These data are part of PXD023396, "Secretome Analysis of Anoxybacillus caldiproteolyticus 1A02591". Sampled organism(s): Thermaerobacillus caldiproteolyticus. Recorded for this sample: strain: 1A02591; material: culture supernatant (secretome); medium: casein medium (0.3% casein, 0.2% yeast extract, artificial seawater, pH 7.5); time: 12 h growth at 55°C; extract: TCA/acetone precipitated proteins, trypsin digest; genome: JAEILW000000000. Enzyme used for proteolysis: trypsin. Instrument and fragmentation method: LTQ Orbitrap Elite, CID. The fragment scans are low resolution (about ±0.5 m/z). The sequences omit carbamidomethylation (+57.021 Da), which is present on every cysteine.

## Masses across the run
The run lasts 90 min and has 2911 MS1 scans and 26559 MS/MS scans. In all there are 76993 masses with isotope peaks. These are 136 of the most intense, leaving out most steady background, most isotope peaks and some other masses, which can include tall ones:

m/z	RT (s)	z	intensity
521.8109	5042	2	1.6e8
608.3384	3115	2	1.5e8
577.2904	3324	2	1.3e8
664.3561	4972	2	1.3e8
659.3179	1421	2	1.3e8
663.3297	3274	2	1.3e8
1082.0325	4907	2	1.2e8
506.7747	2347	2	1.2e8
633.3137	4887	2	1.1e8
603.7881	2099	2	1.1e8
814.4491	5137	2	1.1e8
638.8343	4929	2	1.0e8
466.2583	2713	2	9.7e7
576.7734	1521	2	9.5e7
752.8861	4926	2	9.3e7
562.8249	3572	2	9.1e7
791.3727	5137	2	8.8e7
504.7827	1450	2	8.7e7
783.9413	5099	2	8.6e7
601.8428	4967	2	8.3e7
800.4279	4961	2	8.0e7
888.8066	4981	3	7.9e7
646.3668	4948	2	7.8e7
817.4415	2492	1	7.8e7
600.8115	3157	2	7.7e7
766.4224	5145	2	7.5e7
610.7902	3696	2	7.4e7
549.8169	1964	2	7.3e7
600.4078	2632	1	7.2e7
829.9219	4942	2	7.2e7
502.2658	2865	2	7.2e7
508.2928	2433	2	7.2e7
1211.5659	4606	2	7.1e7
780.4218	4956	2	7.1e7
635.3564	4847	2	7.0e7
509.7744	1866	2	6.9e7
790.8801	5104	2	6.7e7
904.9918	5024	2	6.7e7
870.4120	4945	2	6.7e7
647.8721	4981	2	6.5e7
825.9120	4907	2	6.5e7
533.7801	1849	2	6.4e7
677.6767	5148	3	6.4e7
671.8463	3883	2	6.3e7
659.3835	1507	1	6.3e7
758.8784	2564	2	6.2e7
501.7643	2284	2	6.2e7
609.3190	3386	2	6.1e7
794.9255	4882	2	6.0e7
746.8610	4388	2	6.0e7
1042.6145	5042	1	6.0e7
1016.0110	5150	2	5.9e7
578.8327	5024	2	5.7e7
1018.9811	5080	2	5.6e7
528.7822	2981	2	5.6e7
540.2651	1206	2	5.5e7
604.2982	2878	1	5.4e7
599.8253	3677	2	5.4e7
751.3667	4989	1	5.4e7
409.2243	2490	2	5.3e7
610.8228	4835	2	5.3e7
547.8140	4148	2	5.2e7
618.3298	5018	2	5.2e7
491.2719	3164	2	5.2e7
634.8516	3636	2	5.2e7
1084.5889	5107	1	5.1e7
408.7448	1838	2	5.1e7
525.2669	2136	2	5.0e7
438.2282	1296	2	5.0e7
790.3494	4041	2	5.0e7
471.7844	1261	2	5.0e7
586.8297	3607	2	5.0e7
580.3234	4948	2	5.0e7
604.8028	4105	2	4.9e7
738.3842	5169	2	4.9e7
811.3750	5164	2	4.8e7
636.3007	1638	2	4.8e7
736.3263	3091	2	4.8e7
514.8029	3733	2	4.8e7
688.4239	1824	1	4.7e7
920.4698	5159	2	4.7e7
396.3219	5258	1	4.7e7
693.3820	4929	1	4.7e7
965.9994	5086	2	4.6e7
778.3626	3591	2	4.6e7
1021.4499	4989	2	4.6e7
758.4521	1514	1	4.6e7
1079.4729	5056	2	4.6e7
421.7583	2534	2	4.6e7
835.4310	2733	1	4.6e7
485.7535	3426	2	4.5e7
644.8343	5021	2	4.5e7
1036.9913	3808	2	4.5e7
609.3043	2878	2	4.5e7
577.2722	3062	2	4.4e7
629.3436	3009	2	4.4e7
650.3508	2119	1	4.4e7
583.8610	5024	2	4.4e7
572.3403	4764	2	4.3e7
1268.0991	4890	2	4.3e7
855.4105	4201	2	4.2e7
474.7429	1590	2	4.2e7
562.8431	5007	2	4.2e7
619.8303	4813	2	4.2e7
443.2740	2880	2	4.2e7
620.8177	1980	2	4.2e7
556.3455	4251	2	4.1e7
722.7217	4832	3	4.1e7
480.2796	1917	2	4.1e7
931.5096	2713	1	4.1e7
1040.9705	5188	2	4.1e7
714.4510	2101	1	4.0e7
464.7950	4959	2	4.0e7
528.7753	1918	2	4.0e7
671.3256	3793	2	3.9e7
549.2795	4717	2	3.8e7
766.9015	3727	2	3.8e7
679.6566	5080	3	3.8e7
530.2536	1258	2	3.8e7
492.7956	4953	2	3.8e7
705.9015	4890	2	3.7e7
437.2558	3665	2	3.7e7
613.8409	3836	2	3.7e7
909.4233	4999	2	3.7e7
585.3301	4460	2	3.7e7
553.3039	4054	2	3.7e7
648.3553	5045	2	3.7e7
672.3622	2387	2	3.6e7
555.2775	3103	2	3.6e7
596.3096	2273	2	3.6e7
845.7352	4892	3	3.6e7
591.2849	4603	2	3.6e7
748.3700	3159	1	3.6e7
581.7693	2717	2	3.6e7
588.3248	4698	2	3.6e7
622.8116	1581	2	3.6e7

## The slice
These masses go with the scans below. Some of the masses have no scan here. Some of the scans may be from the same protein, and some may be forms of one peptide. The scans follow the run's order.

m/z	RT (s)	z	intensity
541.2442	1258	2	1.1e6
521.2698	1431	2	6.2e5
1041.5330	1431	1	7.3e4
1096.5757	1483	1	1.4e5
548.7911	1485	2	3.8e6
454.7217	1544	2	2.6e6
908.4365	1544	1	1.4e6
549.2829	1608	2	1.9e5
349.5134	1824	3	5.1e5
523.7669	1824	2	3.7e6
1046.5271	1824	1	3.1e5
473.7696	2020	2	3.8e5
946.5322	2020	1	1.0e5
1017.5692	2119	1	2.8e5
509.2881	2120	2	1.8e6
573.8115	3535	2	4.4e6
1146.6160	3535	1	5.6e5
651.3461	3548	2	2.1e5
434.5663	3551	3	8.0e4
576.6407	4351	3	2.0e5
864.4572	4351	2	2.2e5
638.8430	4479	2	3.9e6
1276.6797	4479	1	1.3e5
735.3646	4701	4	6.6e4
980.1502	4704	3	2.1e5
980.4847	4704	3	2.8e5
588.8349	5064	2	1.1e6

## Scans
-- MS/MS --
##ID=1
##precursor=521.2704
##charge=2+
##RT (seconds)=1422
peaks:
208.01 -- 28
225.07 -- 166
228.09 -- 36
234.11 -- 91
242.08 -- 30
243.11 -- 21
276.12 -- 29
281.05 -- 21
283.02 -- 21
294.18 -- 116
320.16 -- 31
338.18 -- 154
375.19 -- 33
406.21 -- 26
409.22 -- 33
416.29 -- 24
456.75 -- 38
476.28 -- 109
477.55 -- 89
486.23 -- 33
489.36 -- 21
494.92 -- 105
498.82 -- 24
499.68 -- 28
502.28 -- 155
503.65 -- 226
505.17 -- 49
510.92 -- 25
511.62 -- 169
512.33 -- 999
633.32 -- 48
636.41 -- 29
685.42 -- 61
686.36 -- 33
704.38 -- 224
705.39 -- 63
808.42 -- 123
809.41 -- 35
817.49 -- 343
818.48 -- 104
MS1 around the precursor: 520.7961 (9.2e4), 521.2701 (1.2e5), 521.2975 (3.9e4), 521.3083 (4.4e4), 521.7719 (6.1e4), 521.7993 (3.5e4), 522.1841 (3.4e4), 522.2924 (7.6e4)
Matches: {"SHLANIGDSK": "99%"}
Source protein: O-succinylhomoserine sulfhydrylase (HNR31_001906, A0A7V9Z6W7, Thermaerobacillus caldiproteolyticus)
Assignments:
225.07  b2
234.11  y2
320.16  b3-H2O
338.18  b3
406.21  y4
409.22  b4
502.28  y5-NH3
505.17  b5-H2O
512.33  precursor-H2O++
633.32  y6
636.41  b6
704.38  y7
705.39  y7 M+1
808.42  b8
809.41  b8 M+1
817.49  y8
818.48  y8 M+1

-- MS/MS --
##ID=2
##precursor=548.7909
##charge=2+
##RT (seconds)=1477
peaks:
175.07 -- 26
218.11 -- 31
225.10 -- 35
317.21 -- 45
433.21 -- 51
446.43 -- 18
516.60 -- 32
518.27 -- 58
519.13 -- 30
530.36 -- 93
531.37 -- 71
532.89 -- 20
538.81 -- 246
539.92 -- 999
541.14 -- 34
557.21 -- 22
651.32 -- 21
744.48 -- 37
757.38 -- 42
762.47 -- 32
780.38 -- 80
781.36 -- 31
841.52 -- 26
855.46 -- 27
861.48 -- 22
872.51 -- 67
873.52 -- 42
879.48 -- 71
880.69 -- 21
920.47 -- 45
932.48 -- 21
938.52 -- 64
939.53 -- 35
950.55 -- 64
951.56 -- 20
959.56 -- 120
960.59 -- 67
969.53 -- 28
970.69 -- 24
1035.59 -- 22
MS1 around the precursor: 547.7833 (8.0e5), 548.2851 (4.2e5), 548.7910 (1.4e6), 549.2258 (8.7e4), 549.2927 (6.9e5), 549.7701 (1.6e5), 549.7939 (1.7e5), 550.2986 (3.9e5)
Matches: {"HSQNALEVAK": "99%"}
Source protein: O-succinylhomoserine sulfhydrylase (HNR31_001906, A0A7V9Z6W7, Thermaerobacillus caldiproteolyticus)
Assignments:
218.11  y2
225.10  b2
317.21  y3
446.43  y4
539.92  precursor-H2O++
651.32  b6
744.48  y7
762.47  b7-H2O
780.38  b7
781.36  b7 M+1
855.46  y8-NH3
861.48  b8-H2O
872.51  y8
873.52  y8 M+1
879.48  b8
932.48  b9-H2O
950.55  b9
951.56  b9 M+1
959.56  y9
960.59  y9 M+1

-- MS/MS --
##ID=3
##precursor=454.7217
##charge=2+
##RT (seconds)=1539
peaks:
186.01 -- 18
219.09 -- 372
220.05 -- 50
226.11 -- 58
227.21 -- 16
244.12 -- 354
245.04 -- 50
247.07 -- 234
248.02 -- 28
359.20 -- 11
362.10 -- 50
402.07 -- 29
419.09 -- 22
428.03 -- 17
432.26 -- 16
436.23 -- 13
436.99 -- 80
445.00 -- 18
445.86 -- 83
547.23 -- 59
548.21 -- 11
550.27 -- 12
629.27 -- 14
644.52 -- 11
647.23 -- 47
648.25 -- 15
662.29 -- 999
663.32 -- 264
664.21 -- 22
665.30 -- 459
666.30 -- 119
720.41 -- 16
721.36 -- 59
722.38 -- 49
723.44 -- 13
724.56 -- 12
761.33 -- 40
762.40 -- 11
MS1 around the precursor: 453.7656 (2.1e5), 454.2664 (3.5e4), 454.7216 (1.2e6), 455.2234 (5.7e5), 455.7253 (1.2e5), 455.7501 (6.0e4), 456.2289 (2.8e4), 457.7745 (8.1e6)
Matches: {"FVDSTDPK": "99%"}
Source protein: O-succinylhomoserine sulfhydrylase (HNR31_001906, A0A7V9Z6W7, Thermaerobacillus caldiproteolyticus)
Assignments:
219.09  a2
226.11  y2-H2O
244.12  y2
247.07  b2
359.20  y3
362.10  b3
445.86  precursor-H2O++
547.23  y5
548.21  y5 M+1
647.23  b6-H2O
648.25  b6-H2O M+1
662.29  y6
663.32  y6 M+1
665.30  b6
666.30  b6 M+1
761.33  y7

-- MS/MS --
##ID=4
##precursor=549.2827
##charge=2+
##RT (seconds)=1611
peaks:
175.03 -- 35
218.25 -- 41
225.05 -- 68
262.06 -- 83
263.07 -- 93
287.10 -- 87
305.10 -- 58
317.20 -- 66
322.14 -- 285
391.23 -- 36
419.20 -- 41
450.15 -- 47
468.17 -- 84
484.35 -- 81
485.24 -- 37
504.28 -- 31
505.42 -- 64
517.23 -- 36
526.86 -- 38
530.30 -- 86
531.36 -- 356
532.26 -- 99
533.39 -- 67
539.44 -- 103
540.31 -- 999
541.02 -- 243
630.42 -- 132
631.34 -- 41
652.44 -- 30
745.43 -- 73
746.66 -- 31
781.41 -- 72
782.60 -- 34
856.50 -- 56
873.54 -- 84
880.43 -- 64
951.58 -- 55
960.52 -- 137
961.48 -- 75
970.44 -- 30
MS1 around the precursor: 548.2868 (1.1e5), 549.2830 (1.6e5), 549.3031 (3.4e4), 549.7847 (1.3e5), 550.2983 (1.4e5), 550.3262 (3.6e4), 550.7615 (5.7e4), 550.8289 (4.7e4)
Compared with scan 2, this peptide measures about 0.98 Da heavier. Recurring here: scan 2's b2, y2 and y3.
Matches: {"HSQN[+0.9840]ALEVAK": "99%"}
Source protein: O-succinylhomoserine sulfhydrylase (HNR31_001906, A0A7V9Z6W7, Thermaerobacillus caldiproteolyticus)
Assignments:
218.25  y2
225.05  b2
317.20  y3
391.23  b7++
450.15  b4-H2O
468.17  b4
540.31  precursor-H2O++
630.42  y6
631.34  y6 M+1
652.44  b6
745.43  y7
781.41  b7
782.60  b7 M+1
856.50  y8-NH3
873.54  y8
880.43  b8
951.58  b9
960.52  y9
961.48  y9 M+1

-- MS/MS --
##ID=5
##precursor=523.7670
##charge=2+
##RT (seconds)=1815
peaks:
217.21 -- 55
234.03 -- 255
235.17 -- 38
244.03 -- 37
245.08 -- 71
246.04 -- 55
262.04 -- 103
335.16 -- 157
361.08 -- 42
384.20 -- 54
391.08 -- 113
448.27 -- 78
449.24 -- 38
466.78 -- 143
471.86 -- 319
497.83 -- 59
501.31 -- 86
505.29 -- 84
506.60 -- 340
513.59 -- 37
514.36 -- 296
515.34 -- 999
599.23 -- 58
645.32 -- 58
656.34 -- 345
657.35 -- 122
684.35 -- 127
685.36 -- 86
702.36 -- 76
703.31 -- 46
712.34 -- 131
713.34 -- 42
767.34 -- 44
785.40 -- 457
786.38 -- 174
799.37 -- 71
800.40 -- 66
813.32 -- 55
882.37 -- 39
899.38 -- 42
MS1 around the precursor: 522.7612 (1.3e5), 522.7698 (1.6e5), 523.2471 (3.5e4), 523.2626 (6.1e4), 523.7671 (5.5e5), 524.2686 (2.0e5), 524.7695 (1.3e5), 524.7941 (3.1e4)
Matches: {"NFEHAITSK": "99%"}
Source protein: O-succinylhomoserine sulfhydrylase (HNR31_001906, A0A7V9Z6W7, Thermaerobacillus caldiproteolyticus)
Assignments:
234.03  y2 or a2
244.03  b2-H2O
245.08  b2-NH3
262.04  b2
335.16  y3
384.20  y7-H2O++
391.08  b3
448.27  y4
466.78  y8++
501.31  y5-H2O
599.23  b5
656.34  y6
657.35  y6 M+1
684.35  a6
712.34  b6
713.34  b6 M+1
767.34  y7-H2O
785.40  y7
786.38  y7 M+1
813.32  b7
882.37  b8-H2O

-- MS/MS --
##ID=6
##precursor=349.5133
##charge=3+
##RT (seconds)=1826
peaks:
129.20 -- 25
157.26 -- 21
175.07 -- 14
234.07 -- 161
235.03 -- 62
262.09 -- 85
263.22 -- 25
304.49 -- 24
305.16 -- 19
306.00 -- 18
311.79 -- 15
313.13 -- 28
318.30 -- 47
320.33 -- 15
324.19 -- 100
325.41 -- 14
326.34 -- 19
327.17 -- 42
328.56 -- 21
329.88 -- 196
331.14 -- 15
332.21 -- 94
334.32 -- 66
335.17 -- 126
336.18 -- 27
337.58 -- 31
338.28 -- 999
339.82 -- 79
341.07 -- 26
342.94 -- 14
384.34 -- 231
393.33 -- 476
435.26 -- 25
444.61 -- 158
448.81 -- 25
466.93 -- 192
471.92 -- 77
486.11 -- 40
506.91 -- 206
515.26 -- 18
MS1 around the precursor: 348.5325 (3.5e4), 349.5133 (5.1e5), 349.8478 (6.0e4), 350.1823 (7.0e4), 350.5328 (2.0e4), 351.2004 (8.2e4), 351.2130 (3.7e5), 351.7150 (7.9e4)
Same neutral mass as scan 5, at another charge and at about the same time. Shared peaks include that scan's b2, y3 and y8++.
Matches: {"NFEHAITSK": "95%"}
Source protein: O-succinylhomoserine sulfhydrylase (HNR31_001906, A0A7V9Z6W7, Thermaerobacillus caldiproteolyticus)
Assignments:
234.07  y2 or a2
262.09  b2
335.17  y3
384.34  y7-H2O++
393.33  y7++
466.93  y8++

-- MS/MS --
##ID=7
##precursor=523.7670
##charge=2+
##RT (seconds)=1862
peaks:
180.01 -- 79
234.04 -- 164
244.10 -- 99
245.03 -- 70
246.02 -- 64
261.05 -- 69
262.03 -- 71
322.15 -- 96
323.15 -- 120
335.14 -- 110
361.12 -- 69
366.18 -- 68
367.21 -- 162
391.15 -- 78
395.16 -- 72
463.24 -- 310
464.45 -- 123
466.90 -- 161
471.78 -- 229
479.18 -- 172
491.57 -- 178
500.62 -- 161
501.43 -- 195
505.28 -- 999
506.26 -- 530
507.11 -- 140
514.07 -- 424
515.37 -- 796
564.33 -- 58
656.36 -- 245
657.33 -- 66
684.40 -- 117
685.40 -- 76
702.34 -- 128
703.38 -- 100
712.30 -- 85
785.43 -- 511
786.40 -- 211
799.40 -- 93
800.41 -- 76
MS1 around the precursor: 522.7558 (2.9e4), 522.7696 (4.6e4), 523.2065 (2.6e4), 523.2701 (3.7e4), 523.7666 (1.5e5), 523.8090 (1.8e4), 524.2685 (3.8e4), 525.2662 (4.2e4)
Same precursor as scan 5. The peaks in common include scan 5's b2, b3, b6, y3, y6, y7 and y8++.
Matches: {"NFEHAITSK": "98%"}
Source protein: O-succinylhomoserine sulfhydrylase (HNR31_001906, A0A7V9Z6W7, Thermaerobacillus caldiproteolyticus)
Assignments:
234.04  y2 or a2
244.10  b2-H2O
262.03  b2
335.14  y3
391.15  b3
466.90  y8++
656.36  y6
657.33  y6 M+1
712.30  b6
785.43  y7
786.40  y7 M+1

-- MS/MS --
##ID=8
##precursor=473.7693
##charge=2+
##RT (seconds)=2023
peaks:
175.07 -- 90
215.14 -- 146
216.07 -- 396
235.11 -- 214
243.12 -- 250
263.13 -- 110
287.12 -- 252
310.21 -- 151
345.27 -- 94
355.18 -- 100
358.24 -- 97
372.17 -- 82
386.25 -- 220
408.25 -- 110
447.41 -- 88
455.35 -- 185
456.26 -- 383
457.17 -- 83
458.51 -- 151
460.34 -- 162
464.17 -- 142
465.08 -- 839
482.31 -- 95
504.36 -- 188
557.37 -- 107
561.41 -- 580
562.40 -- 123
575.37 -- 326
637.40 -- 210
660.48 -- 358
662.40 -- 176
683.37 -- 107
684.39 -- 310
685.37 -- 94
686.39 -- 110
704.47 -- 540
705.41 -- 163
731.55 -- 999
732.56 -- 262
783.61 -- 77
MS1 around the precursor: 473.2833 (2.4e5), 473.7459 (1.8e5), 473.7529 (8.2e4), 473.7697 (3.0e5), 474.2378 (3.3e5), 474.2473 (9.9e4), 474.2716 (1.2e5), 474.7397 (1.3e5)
Matches: {"SQAVTSVVR": "99%"}
Source protein: O-succinylhomoserine sulfhydrylase (HNR31_001906, A0A7V9Z6W7, Thermaerobacillus caldiproteolyticus)
Assignments:
175.07  y1
216.07  b2
287.12  b3
386.25  b4
460.34  y4
465.08  precursor-H2O++
557.37  b6-NH3
561.41  y5
562.40  y5 M+1
660.48  y6
731.55  y7
732.56  y7 M+1

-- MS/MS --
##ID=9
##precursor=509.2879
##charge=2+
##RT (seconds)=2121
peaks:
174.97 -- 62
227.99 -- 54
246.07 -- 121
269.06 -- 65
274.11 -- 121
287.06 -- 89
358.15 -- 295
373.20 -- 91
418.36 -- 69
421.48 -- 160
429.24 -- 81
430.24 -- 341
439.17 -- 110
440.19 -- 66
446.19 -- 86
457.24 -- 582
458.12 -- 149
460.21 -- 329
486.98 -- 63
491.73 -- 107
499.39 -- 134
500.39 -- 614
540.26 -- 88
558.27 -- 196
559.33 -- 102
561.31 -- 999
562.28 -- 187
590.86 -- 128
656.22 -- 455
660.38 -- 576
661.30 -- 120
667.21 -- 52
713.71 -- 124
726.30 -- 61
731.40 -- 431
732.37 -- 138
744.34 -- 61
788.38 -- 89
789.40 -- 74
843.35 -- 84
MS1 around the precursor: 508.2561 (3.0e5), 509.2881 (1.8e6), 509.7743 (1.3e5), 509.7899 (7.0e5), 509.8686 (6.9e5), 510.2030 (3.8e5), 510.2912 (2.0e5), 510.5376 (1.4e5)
Compared with scan 8, this peptide measures about 71.04 Da heavier. The peaks in common include scan 8's y1, y4, y5, y6 and y7. Moved by the same mass: scan 8's b2 to 287.06 (b3 here), b3 to 358.15 (b4 here), b4 to 457.24 (b5 here).
Matches: {"ASQAVTSVVR": "99%"}
Source protein: O-succinylhomoserine sulfhydrylase (HNR31_001906, A0A7V9Z6W7, Thermaerobacillus caldiproteolyticus)
Assignments:
174.97  y1
269.06  b3-H2O
274.11  y2
287.06  b3
358.15  b4
373.20  y3
429.24  a5
430.24  y8++
439.17  b5-H2O
457.24  b5
458.12  b5 M+1
460.21  y4
500.39  precursor-H2O++
540.26  b6-H2O
558.27  b6
561.31  y5
562.28  y5 M+1
660.38  y6
661.30  y6 M+1
726.30  b8-H2O
731.40  y7
732.37  y7 M+1
744.34  b8
843.35  b9

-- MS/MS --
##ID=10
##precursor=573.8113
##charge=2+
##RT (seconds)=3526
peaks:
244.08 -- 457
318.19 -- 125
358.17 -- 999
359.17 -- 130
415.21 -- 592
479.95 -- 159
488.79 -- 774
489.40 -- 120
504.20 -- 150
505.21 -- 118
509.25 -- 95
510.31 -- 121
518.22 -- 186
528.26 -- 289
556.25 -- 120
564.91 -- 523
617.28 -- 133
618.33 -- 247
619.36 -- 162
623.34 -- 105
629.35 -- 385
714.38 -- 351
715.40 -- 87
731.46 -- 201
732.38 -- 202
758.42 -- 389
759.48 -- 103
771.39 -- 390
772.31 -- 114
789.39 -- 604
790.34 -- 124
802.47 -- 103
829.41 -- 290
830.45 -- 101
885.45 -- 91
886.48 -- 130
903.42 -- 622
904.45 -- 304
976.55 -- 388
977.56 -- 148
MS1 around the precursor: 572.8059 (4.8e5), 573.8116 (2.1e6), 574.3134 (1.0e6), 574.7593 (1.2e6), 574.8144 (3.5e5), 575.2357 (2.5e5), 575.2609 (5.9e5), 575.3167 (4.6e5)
Matches: {"AVFAETIGNPK": "99%"}
Source protein: O-succinylhomoserine sulfhydrylase (HNR31_001906, A0A7V9Z6W7, Thermaerobacillus caldiproteolyticus)
Assignments:
244.08  y2
318.19  b3
358.17  y3
359.17  y3 M+1
415.21  y4
488.79  y9++
510.31  y5-H2O
518.22  b5
528.26  y5
564.91  precursor-H2O++
629.35  y6
714.38  b7-H2O
715.40  b7-H2O M+1
732.38  b7
758.42  y7
759.48  y7 M+1
771.39  b8-H2O
772.31  b8-H2O M+1
789.39  b8
790.34  b8 M+1
829.41  y8
830.45  y8 M+1
885.45  b9-H2O
886.48  b9-NH3
903.42  b9
904.45  b9 M+1
976.55  y9
977.56  y9 M+1

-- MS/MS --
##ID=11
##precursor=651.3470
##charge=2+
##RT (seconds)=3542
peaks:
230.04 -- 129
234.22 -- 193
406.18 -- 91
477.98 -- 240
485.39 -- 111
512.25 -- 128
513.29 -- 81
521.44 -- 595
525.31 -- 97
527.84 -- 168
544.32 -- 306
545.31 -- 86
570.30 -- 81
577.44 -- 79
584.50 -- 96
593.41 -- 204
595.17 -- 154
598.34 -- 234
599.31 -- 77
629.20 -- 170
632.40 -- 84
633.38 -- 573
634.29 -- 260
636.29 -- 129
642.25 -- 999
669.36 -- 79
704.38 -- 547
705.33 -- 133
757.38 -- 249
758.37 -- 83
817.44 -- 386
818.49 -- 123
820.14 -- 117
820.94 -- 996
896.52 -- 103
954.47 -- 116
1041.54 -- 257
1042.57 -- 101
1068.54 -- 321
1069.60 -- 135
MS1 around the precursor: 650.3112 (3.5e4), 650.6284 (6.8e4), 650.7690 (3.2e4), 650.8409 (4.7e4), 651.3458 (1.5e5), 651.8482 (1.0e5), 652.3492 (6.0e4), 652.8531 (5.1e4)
Relative to scan 1, this peptide measures about 260.15 Da heavier. Recurring here: scan 1's y2, y4, y6, y7 and y8. Shifted by that mass: that scan's b2 to 485.39 (b4 here), b3 to 598.34 (b5 here), b4 to 669.36 (b6 here), b6 to 896.52 (b8 here), b8 to 1068.54 (b10 here).
Matches: {"LFSHLANIGDSK": "99%"}
Source protein: O-succinylhomoserine sulfhydrylase (HNR31_001906, A0A7V9Z6W7, Thermaerobacillus caldiproteolyticus)
Assignments:
234.22  y2
406.18  y4
477.98  y9++
485.39  b4
521.44  y10++
570.30  a5
598.34  b5
599.31  b5 M+1
633.38  y6
634.29  y6 M+1
642.25  precursor-H2O++
669.36  b6
704.38  y7
705.33  y7 M+1
817.44  y8
818.49  y8 M+1
896.52  b8
954.47  y9
1041.54  y10
1042.57  y10 M+1
1068.54  b10
1069.60  b10 M+1

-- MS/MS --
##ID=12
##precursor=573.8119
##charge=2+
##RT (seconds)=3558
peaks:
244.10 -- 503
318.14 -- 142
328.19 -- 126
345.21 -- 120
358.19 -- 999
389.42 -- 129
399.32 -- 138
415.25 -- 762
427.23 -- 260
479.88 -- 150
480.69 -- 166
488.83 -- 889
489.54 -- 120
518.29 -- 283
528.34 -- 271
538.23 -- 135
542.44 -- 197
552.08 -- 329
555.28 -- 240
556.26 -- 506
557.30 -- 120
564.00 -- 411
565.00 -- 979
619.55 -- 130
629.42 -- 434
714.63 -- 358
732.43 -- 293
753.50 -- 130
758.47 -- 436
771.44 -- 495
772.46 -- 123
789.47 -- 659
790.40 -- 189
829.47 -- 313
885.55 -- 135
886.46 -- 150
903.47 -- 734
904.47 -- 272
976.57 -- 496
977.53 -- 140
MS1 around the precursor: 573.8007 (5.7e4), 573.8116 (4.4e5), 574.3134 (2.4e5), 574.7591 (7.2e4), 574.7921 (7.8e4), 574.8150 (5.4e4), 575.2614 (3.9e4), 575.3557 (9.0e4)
The same precursor as scan 10. Recurring here: scan 10's y3, y4, y5, y6, y7, y8, y9 and y9++.
Matches: {"AVFAETIGNPK": "99%"}
Source protein: O-succinylhomoserine sulfhydrylase (HNR31_001906, A0A7V9Z6W7, Thermaerobacillus caldiproteolyticus)
Assignments:
244.10  y2
318.14  b3
358.19  y3
415.25  y4
488.83  y9++
518.29  b5
528.34  y5
538.23  y10++
565.00  precursor-H2O++
629.42  y6
732.43  b7
758.47  y7
771.44  b8-H2O
772.46  b8-H2O M+1
789.47  b8
790.40  b8 M+1
829.47  y8
885.55  b9-H2O
886.46  b9-NH3
903.47  b9
904.47  b9 M+1
976.57  y9
977.53  y9 M+1

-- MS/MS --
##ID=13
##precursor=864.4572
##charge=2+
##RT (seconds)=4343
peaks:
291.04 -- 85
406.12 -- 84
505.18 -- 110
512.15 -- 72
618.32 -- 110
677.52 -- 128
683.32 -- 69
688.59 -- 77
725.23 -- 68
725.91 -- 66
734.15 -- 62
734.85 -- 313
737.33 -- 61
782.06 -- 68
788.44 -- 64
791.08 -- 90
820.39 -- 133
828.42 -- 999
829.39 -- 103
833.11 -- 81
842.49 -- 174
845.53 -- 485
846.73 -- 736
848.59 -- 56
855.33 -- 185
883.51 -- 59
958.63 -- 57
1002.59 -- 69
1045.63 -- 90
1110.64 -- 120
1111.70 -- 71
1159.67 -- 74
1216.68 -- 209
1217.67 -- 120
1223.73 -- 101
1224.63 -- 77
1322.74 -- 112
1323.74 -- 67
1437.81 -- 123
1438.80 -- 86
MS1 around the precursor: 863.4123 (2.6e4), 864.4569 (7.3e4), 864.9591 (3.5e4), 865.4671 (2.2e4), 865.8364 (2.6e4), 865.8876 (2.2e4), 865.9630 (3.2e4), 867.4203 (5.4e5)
Matches: {"FIGGHGNSIGGIIVDSGK": "99%"}
Source protein: O-succinylhomoserine sulfhydrylase (HNR31_001906, A0A7V9Z6W7, Thermaerobacillus caldiproteolyticus)
Assignments:
291.04  y3
406.12  y4
505.18  y5
512.15  b5
618.32  y6
677.52  y14++
683.32  b7
734.85  y16++
782.06  y17-H2O++
788.44  y8
791.08  y17++
828.42  y9-NH3
829.39  y9-NH3 M+1
845.53  y9
855.33  precursor-H2O++
883.51  b9
958.63  y10
1045.63  y11
1110.64  b12
1111.70  b12 M+1
1159.67  y12
1216.68  y13
1217.67  y13 M+1
1223.73  b13
1224.63  b13 M+1
1322.74  b14
1323.74  b14 M+1
1437.81  b15
1438.80  b15 M+1

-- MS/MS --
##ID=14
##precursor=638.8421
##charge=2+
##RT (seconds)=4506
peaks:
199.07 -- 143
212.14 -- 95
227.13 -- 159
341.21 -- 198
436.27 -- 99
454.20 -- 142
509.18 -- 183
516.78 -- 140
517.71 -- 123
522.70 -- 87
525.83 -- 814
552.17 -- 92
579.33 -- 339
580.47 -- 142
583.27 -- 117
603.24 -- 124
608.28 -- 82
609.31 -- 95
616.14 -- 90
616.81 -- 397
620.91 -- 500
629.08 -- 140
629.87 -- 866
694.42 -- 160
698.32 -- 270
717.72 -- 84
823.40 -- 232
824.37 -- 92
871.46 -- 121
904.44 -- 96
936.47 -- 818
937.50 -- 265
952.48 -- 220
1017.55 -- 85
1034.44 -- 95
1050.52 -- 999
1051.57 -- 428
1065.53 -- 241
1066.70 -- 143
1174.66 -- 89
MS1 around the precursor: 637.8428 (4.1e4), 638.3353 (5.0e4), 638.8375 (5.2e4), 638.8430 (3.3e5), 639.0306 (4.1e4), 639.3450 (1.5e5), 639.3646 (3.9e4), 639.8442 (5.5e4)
Matches: {"IINPTTDVFEK": "90%"}
Source protein: O-succinylhomoserine sulfhydrylase (HNR31_001906, A0A7V9Z6W7, Thermaerobacillus caldiproteolyticus)
Assignments:
199.07  a2
227.13  b2
341.21  b3
525.83  y9++
629.87  precursor-H2O++
936.47  y8
937.50  y8 M+1
1050.52  y9
1051.57  y9 M+1

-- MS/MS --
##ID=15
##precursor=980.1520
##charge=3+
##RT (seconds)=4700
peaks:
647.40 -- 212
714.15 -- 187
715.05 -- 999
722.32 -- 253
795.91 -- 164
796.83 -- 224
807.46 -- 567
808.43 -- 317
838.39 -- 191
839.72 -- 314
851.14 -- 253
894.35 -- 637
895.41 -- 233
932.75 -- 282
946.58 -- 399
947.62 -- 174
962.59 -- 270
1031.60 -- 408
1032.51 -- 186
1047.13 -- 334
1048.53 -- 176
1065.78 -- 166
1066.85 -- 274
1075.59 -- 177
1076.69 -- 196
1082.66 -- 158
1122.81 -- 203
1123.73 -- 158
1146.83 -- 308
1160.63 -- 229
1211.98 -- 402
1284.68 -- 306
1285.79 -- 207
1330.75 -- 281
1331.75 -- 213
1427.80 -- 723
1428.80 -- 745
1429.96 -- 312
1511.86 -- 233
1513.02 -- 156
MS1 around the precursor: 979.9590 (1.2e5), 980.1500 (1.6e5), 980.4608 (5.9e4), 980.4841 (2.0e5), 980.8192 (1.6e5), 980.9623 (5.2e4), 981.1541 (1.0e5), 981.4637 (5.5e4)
Matches: {"FLEKEEAVESVSYPGLESHPSYELAK": "90%"}
Source protein: O-succinylhomoserine sulfhydrylase (HNR31_001906, A0A7V9Z6W7, Thermaerobacillus caldiproteolyticus)
Assignments:
647.40  b5
795.91  y14++ or b14-H2O++
807.46  y7
808.43  y7 M+1
839.72  y15++
932.75  y17++
946.58  b8
947.62  b8 M+1
1031.60  y9
1032.51  y9 M+1
1066.85  b19++
1075.59  b9
1146.83  y21++
1160.63  y10
1330.75  y12
1427.80  y13
1428.80  y13 M+1
1511.86  b13
1513.02  b13 M+1

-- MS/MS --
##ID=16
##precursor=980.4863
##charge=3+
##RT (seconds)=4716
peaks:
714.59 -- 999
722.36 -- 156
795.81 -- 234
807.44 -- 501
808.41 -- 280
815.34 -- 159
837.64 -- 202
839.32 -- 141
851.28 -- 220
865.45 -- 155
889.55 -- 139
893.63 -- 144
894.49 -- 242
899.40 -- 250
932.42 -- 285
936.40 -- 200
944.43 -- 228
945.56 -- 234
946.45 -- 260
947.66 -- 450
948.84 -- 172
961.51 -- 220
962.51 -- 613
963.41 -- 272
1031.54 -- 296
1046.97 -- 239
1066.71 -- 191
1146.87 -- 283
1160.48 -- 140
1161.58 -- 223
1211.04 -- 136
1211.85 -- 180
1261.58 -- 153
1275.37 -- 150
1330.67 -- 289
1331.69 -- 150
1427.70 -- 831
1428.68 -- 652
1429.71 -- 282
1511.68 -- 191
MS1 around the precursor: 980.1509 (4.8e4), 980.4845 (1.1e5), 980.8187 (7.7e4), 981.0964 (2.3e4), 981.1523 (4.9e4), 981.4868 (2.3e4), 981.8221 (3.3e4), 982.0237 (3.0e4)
Matches: {"FLEKEEAVESVSYPGLESHPSYELAK as its M+1 isotope": "99%"}
Source protein: O-succinylhomoserine sulfhydrylase (HNR31_001906, A0A7V9Z6W7, Thermaerobacillus caldiproteolyticus)
Assignments:
714.59  y13++
795.81  y14++ or b14-H2O++
807.44  y7
808.41  y7 M+1
839.32  y15++
893.63  y24+++
932.42  y17++
944.43  y8
945.56  b17-H2O++
946.45  b8
1031.54  y9
1046.97  y19++
1066.71  b19++
1146.87  y21++
1160.48  y10
1211.04  y22++
1261.58  b11
1275.37  y23++
1330.67  y12
1331.69  y12 M+1
1427.70  y13
1428.68  y13 M+1
1511.68  b13

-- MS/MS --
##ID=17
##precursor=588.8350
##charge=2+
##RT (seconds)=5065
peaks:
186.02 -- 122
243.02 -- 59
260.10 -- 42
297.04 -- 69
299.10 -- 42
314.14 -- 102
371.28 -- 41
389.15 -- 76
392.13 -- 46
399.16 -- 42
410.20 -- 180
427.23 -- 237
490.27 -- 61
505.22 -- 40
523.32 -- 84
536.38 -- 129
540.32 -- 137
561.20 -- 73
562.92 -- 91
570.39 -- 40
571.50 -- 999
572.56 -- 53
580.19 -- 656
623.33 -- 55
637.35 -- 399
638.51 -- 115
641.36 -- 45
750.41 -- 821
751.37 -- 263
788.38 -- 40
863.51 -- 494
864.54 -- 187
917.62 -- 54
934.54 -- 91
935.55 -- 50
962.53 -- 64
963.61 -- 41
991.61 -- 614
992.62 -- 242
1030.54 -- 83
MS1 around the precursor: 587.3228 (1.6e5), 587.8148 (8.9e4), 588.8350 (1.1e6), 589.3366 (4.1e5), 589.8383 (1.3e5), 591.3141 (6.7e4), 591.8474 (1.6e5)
Matches: {"GQGAILTFEIK": "99%"}
Source protein: O-succinylhomoserine sulfhydrylase (HNR31_001906, A0A7V9Z6W7, Thermaerobacillus caldiproteolyticus)
Assignments:
186.02  b2
243.02  b3
260.10  y2
297.04  b4-NH3
314.14  b4
371.28  y3-H2O
389.15  y3
399.16  a5
410.20  b5-NH3
427.23  b5
523.32  b6-NH3
536.38  y4
540.32  b6
580.19  precursor-H2O++
623.33  b7-H2O
637.35  y5
638.51  y5 M+1
641.36  b7
750.41  y6
751.37  y6 M+1
788.38  b8
863.51  y7
864.54  y7 M+1
934.54  y8
935.55  y8 M+1
991.61  y9
992.62  y9 M+1
1030.54  b10

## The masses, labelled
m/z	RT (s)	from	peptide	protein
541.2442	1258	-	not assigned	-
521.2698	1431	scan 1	SHLANIGDSK	O-succinylhomoserine sulfhydrylase (A0A7V9Z6W7)
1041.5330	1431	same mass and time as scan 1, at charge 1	SHLANIGDSK	O-succinylhomoserine sulfhydrylase (A0A7V9Z6W7)
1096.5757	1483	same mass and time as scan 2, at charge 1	HSQNALEVAK	O-succinylhomoserine sulfhydrylase (A0A7V9Z6W7)
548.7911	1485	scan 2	HSQNALEVAK	O-succinylhomoserine sulfhydrylase (A0A7V9Z6W7)
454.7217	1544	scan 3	FVDSTDPK	O-succinylhomoserine sulfhydrylase (A0A7V9Z6W7)
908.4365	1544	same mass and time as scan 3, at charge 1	FVDSTDPK	O-succinylhomoserine sulfhydrylase (A0A7V9Z6W7)
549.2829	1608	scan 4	HSQN[+0.9840]ALEVAK	O-succinylhomoserine sulfhydrylase (A0A7V9Z6W7)
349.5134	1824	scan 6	NFEHAITSK	O-succinylhomoserine sulfhydrylase (A0A7V9Z6W7)
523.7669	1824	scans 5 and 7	NFEHAITSK	O-succinylhomoserine sulfhydrylase (A0A7V9Z6W7)
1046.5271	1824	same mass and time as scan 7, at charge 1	NFEHAITSK	O-succinylhomoserine sulfhydrylase (A0A7V9Z6W7)
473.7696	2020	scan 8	SQAVTSVVR	O-succinylhomoserine sulfhydrylase (A0A7V9Z6W7)
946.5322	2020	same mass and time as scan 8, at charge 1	SQAVTSVVR	O-succinylhomoserine sulfhydrylase (A0A7V9Z6W7)
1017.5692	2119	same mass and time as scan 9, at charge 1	ASQAVTSVVR	O-succinylhomoserine sulfhydrylase (A0A7V9Z6W7)
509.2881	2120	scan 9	ASQAVTSVVR	O-succinylhomoserine sulfhydrylase (A0A7V9Z6W7)
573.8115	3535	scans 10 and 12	AVFAETIGNPK	O-succinylhomoserine sulfhydrylase (A0A7V9Z6W7)
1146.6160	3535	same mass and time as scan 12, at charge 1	AVFAETIGNPK	O-succinylhomoserine sulfhydrylase (A0A7V9Z6W7)
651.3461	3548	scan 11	LFSHLANIGDSK	O-succinylhomoserine sulfhydrylase (A0A7V9Z6W7)
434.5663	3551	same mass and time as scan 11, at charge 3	LFSHLANIGDSK	O-succinylhomoserine sulfhydrylase (A0A7V9Z6W7)
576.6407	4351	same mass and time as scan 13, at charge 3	FIGGHGNSIGGIIVDSGK	O-succinylhomoserine sulfhydrylase (A0A7V9Z6W7)
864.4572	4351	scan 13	FIGGHGNSIGGIIVDSGK	O-succinylhomoserine sulfhydrylase (A0A7V9Z6W7)
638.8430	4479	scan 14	IINPTTDVFEK	O-succinylhomoserine sulfhydrylase (A0A7V9Z6W7)
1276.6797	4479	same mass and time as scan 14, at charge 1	IINPTTDVFEK	O-succinylhomoserine sulfhydrylase (A0A7V9Z6W7)
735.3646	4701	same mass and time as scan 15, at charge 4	FLEKEEAVESVSYPGLESHPSYELAK	O-succinylhomoserine sulfhydrylase (A0A7V9Z6W7)
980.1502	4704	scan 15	FLEKEEAVESVSYPGLESHPSYELAK	O-succinylhomoserine sulfhydrylase (A0A7V9Z6W7)
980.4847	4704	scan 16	FLEKEEAVESVSYPGLESHPSYELAK as its M+1 isotope	O-succinylhomoserine sulfhydrylase (A0A7V9Z6W7)
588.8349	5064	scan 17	GQGAILTFEIK	O-succinylhomoserine sulfhydrylase (A0A7V9Z6W7)

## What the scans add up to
- Scans 1, 2, 3, 4, 5, 6, 7, 8, 9, 10, 11, 12, 13, 14, 15, 16 and 17: 12 peptides of O-succinylhomoserine sulfhydrylase (HNR31_001906, A0A7V9Z6W7, Thermaerobacillus caldiproteolyticus). These scans cover residues 61-71, 133-149, 152-162, 211-228, 299-334, 340-350, 365-376 and 427-436 of its 436 residues.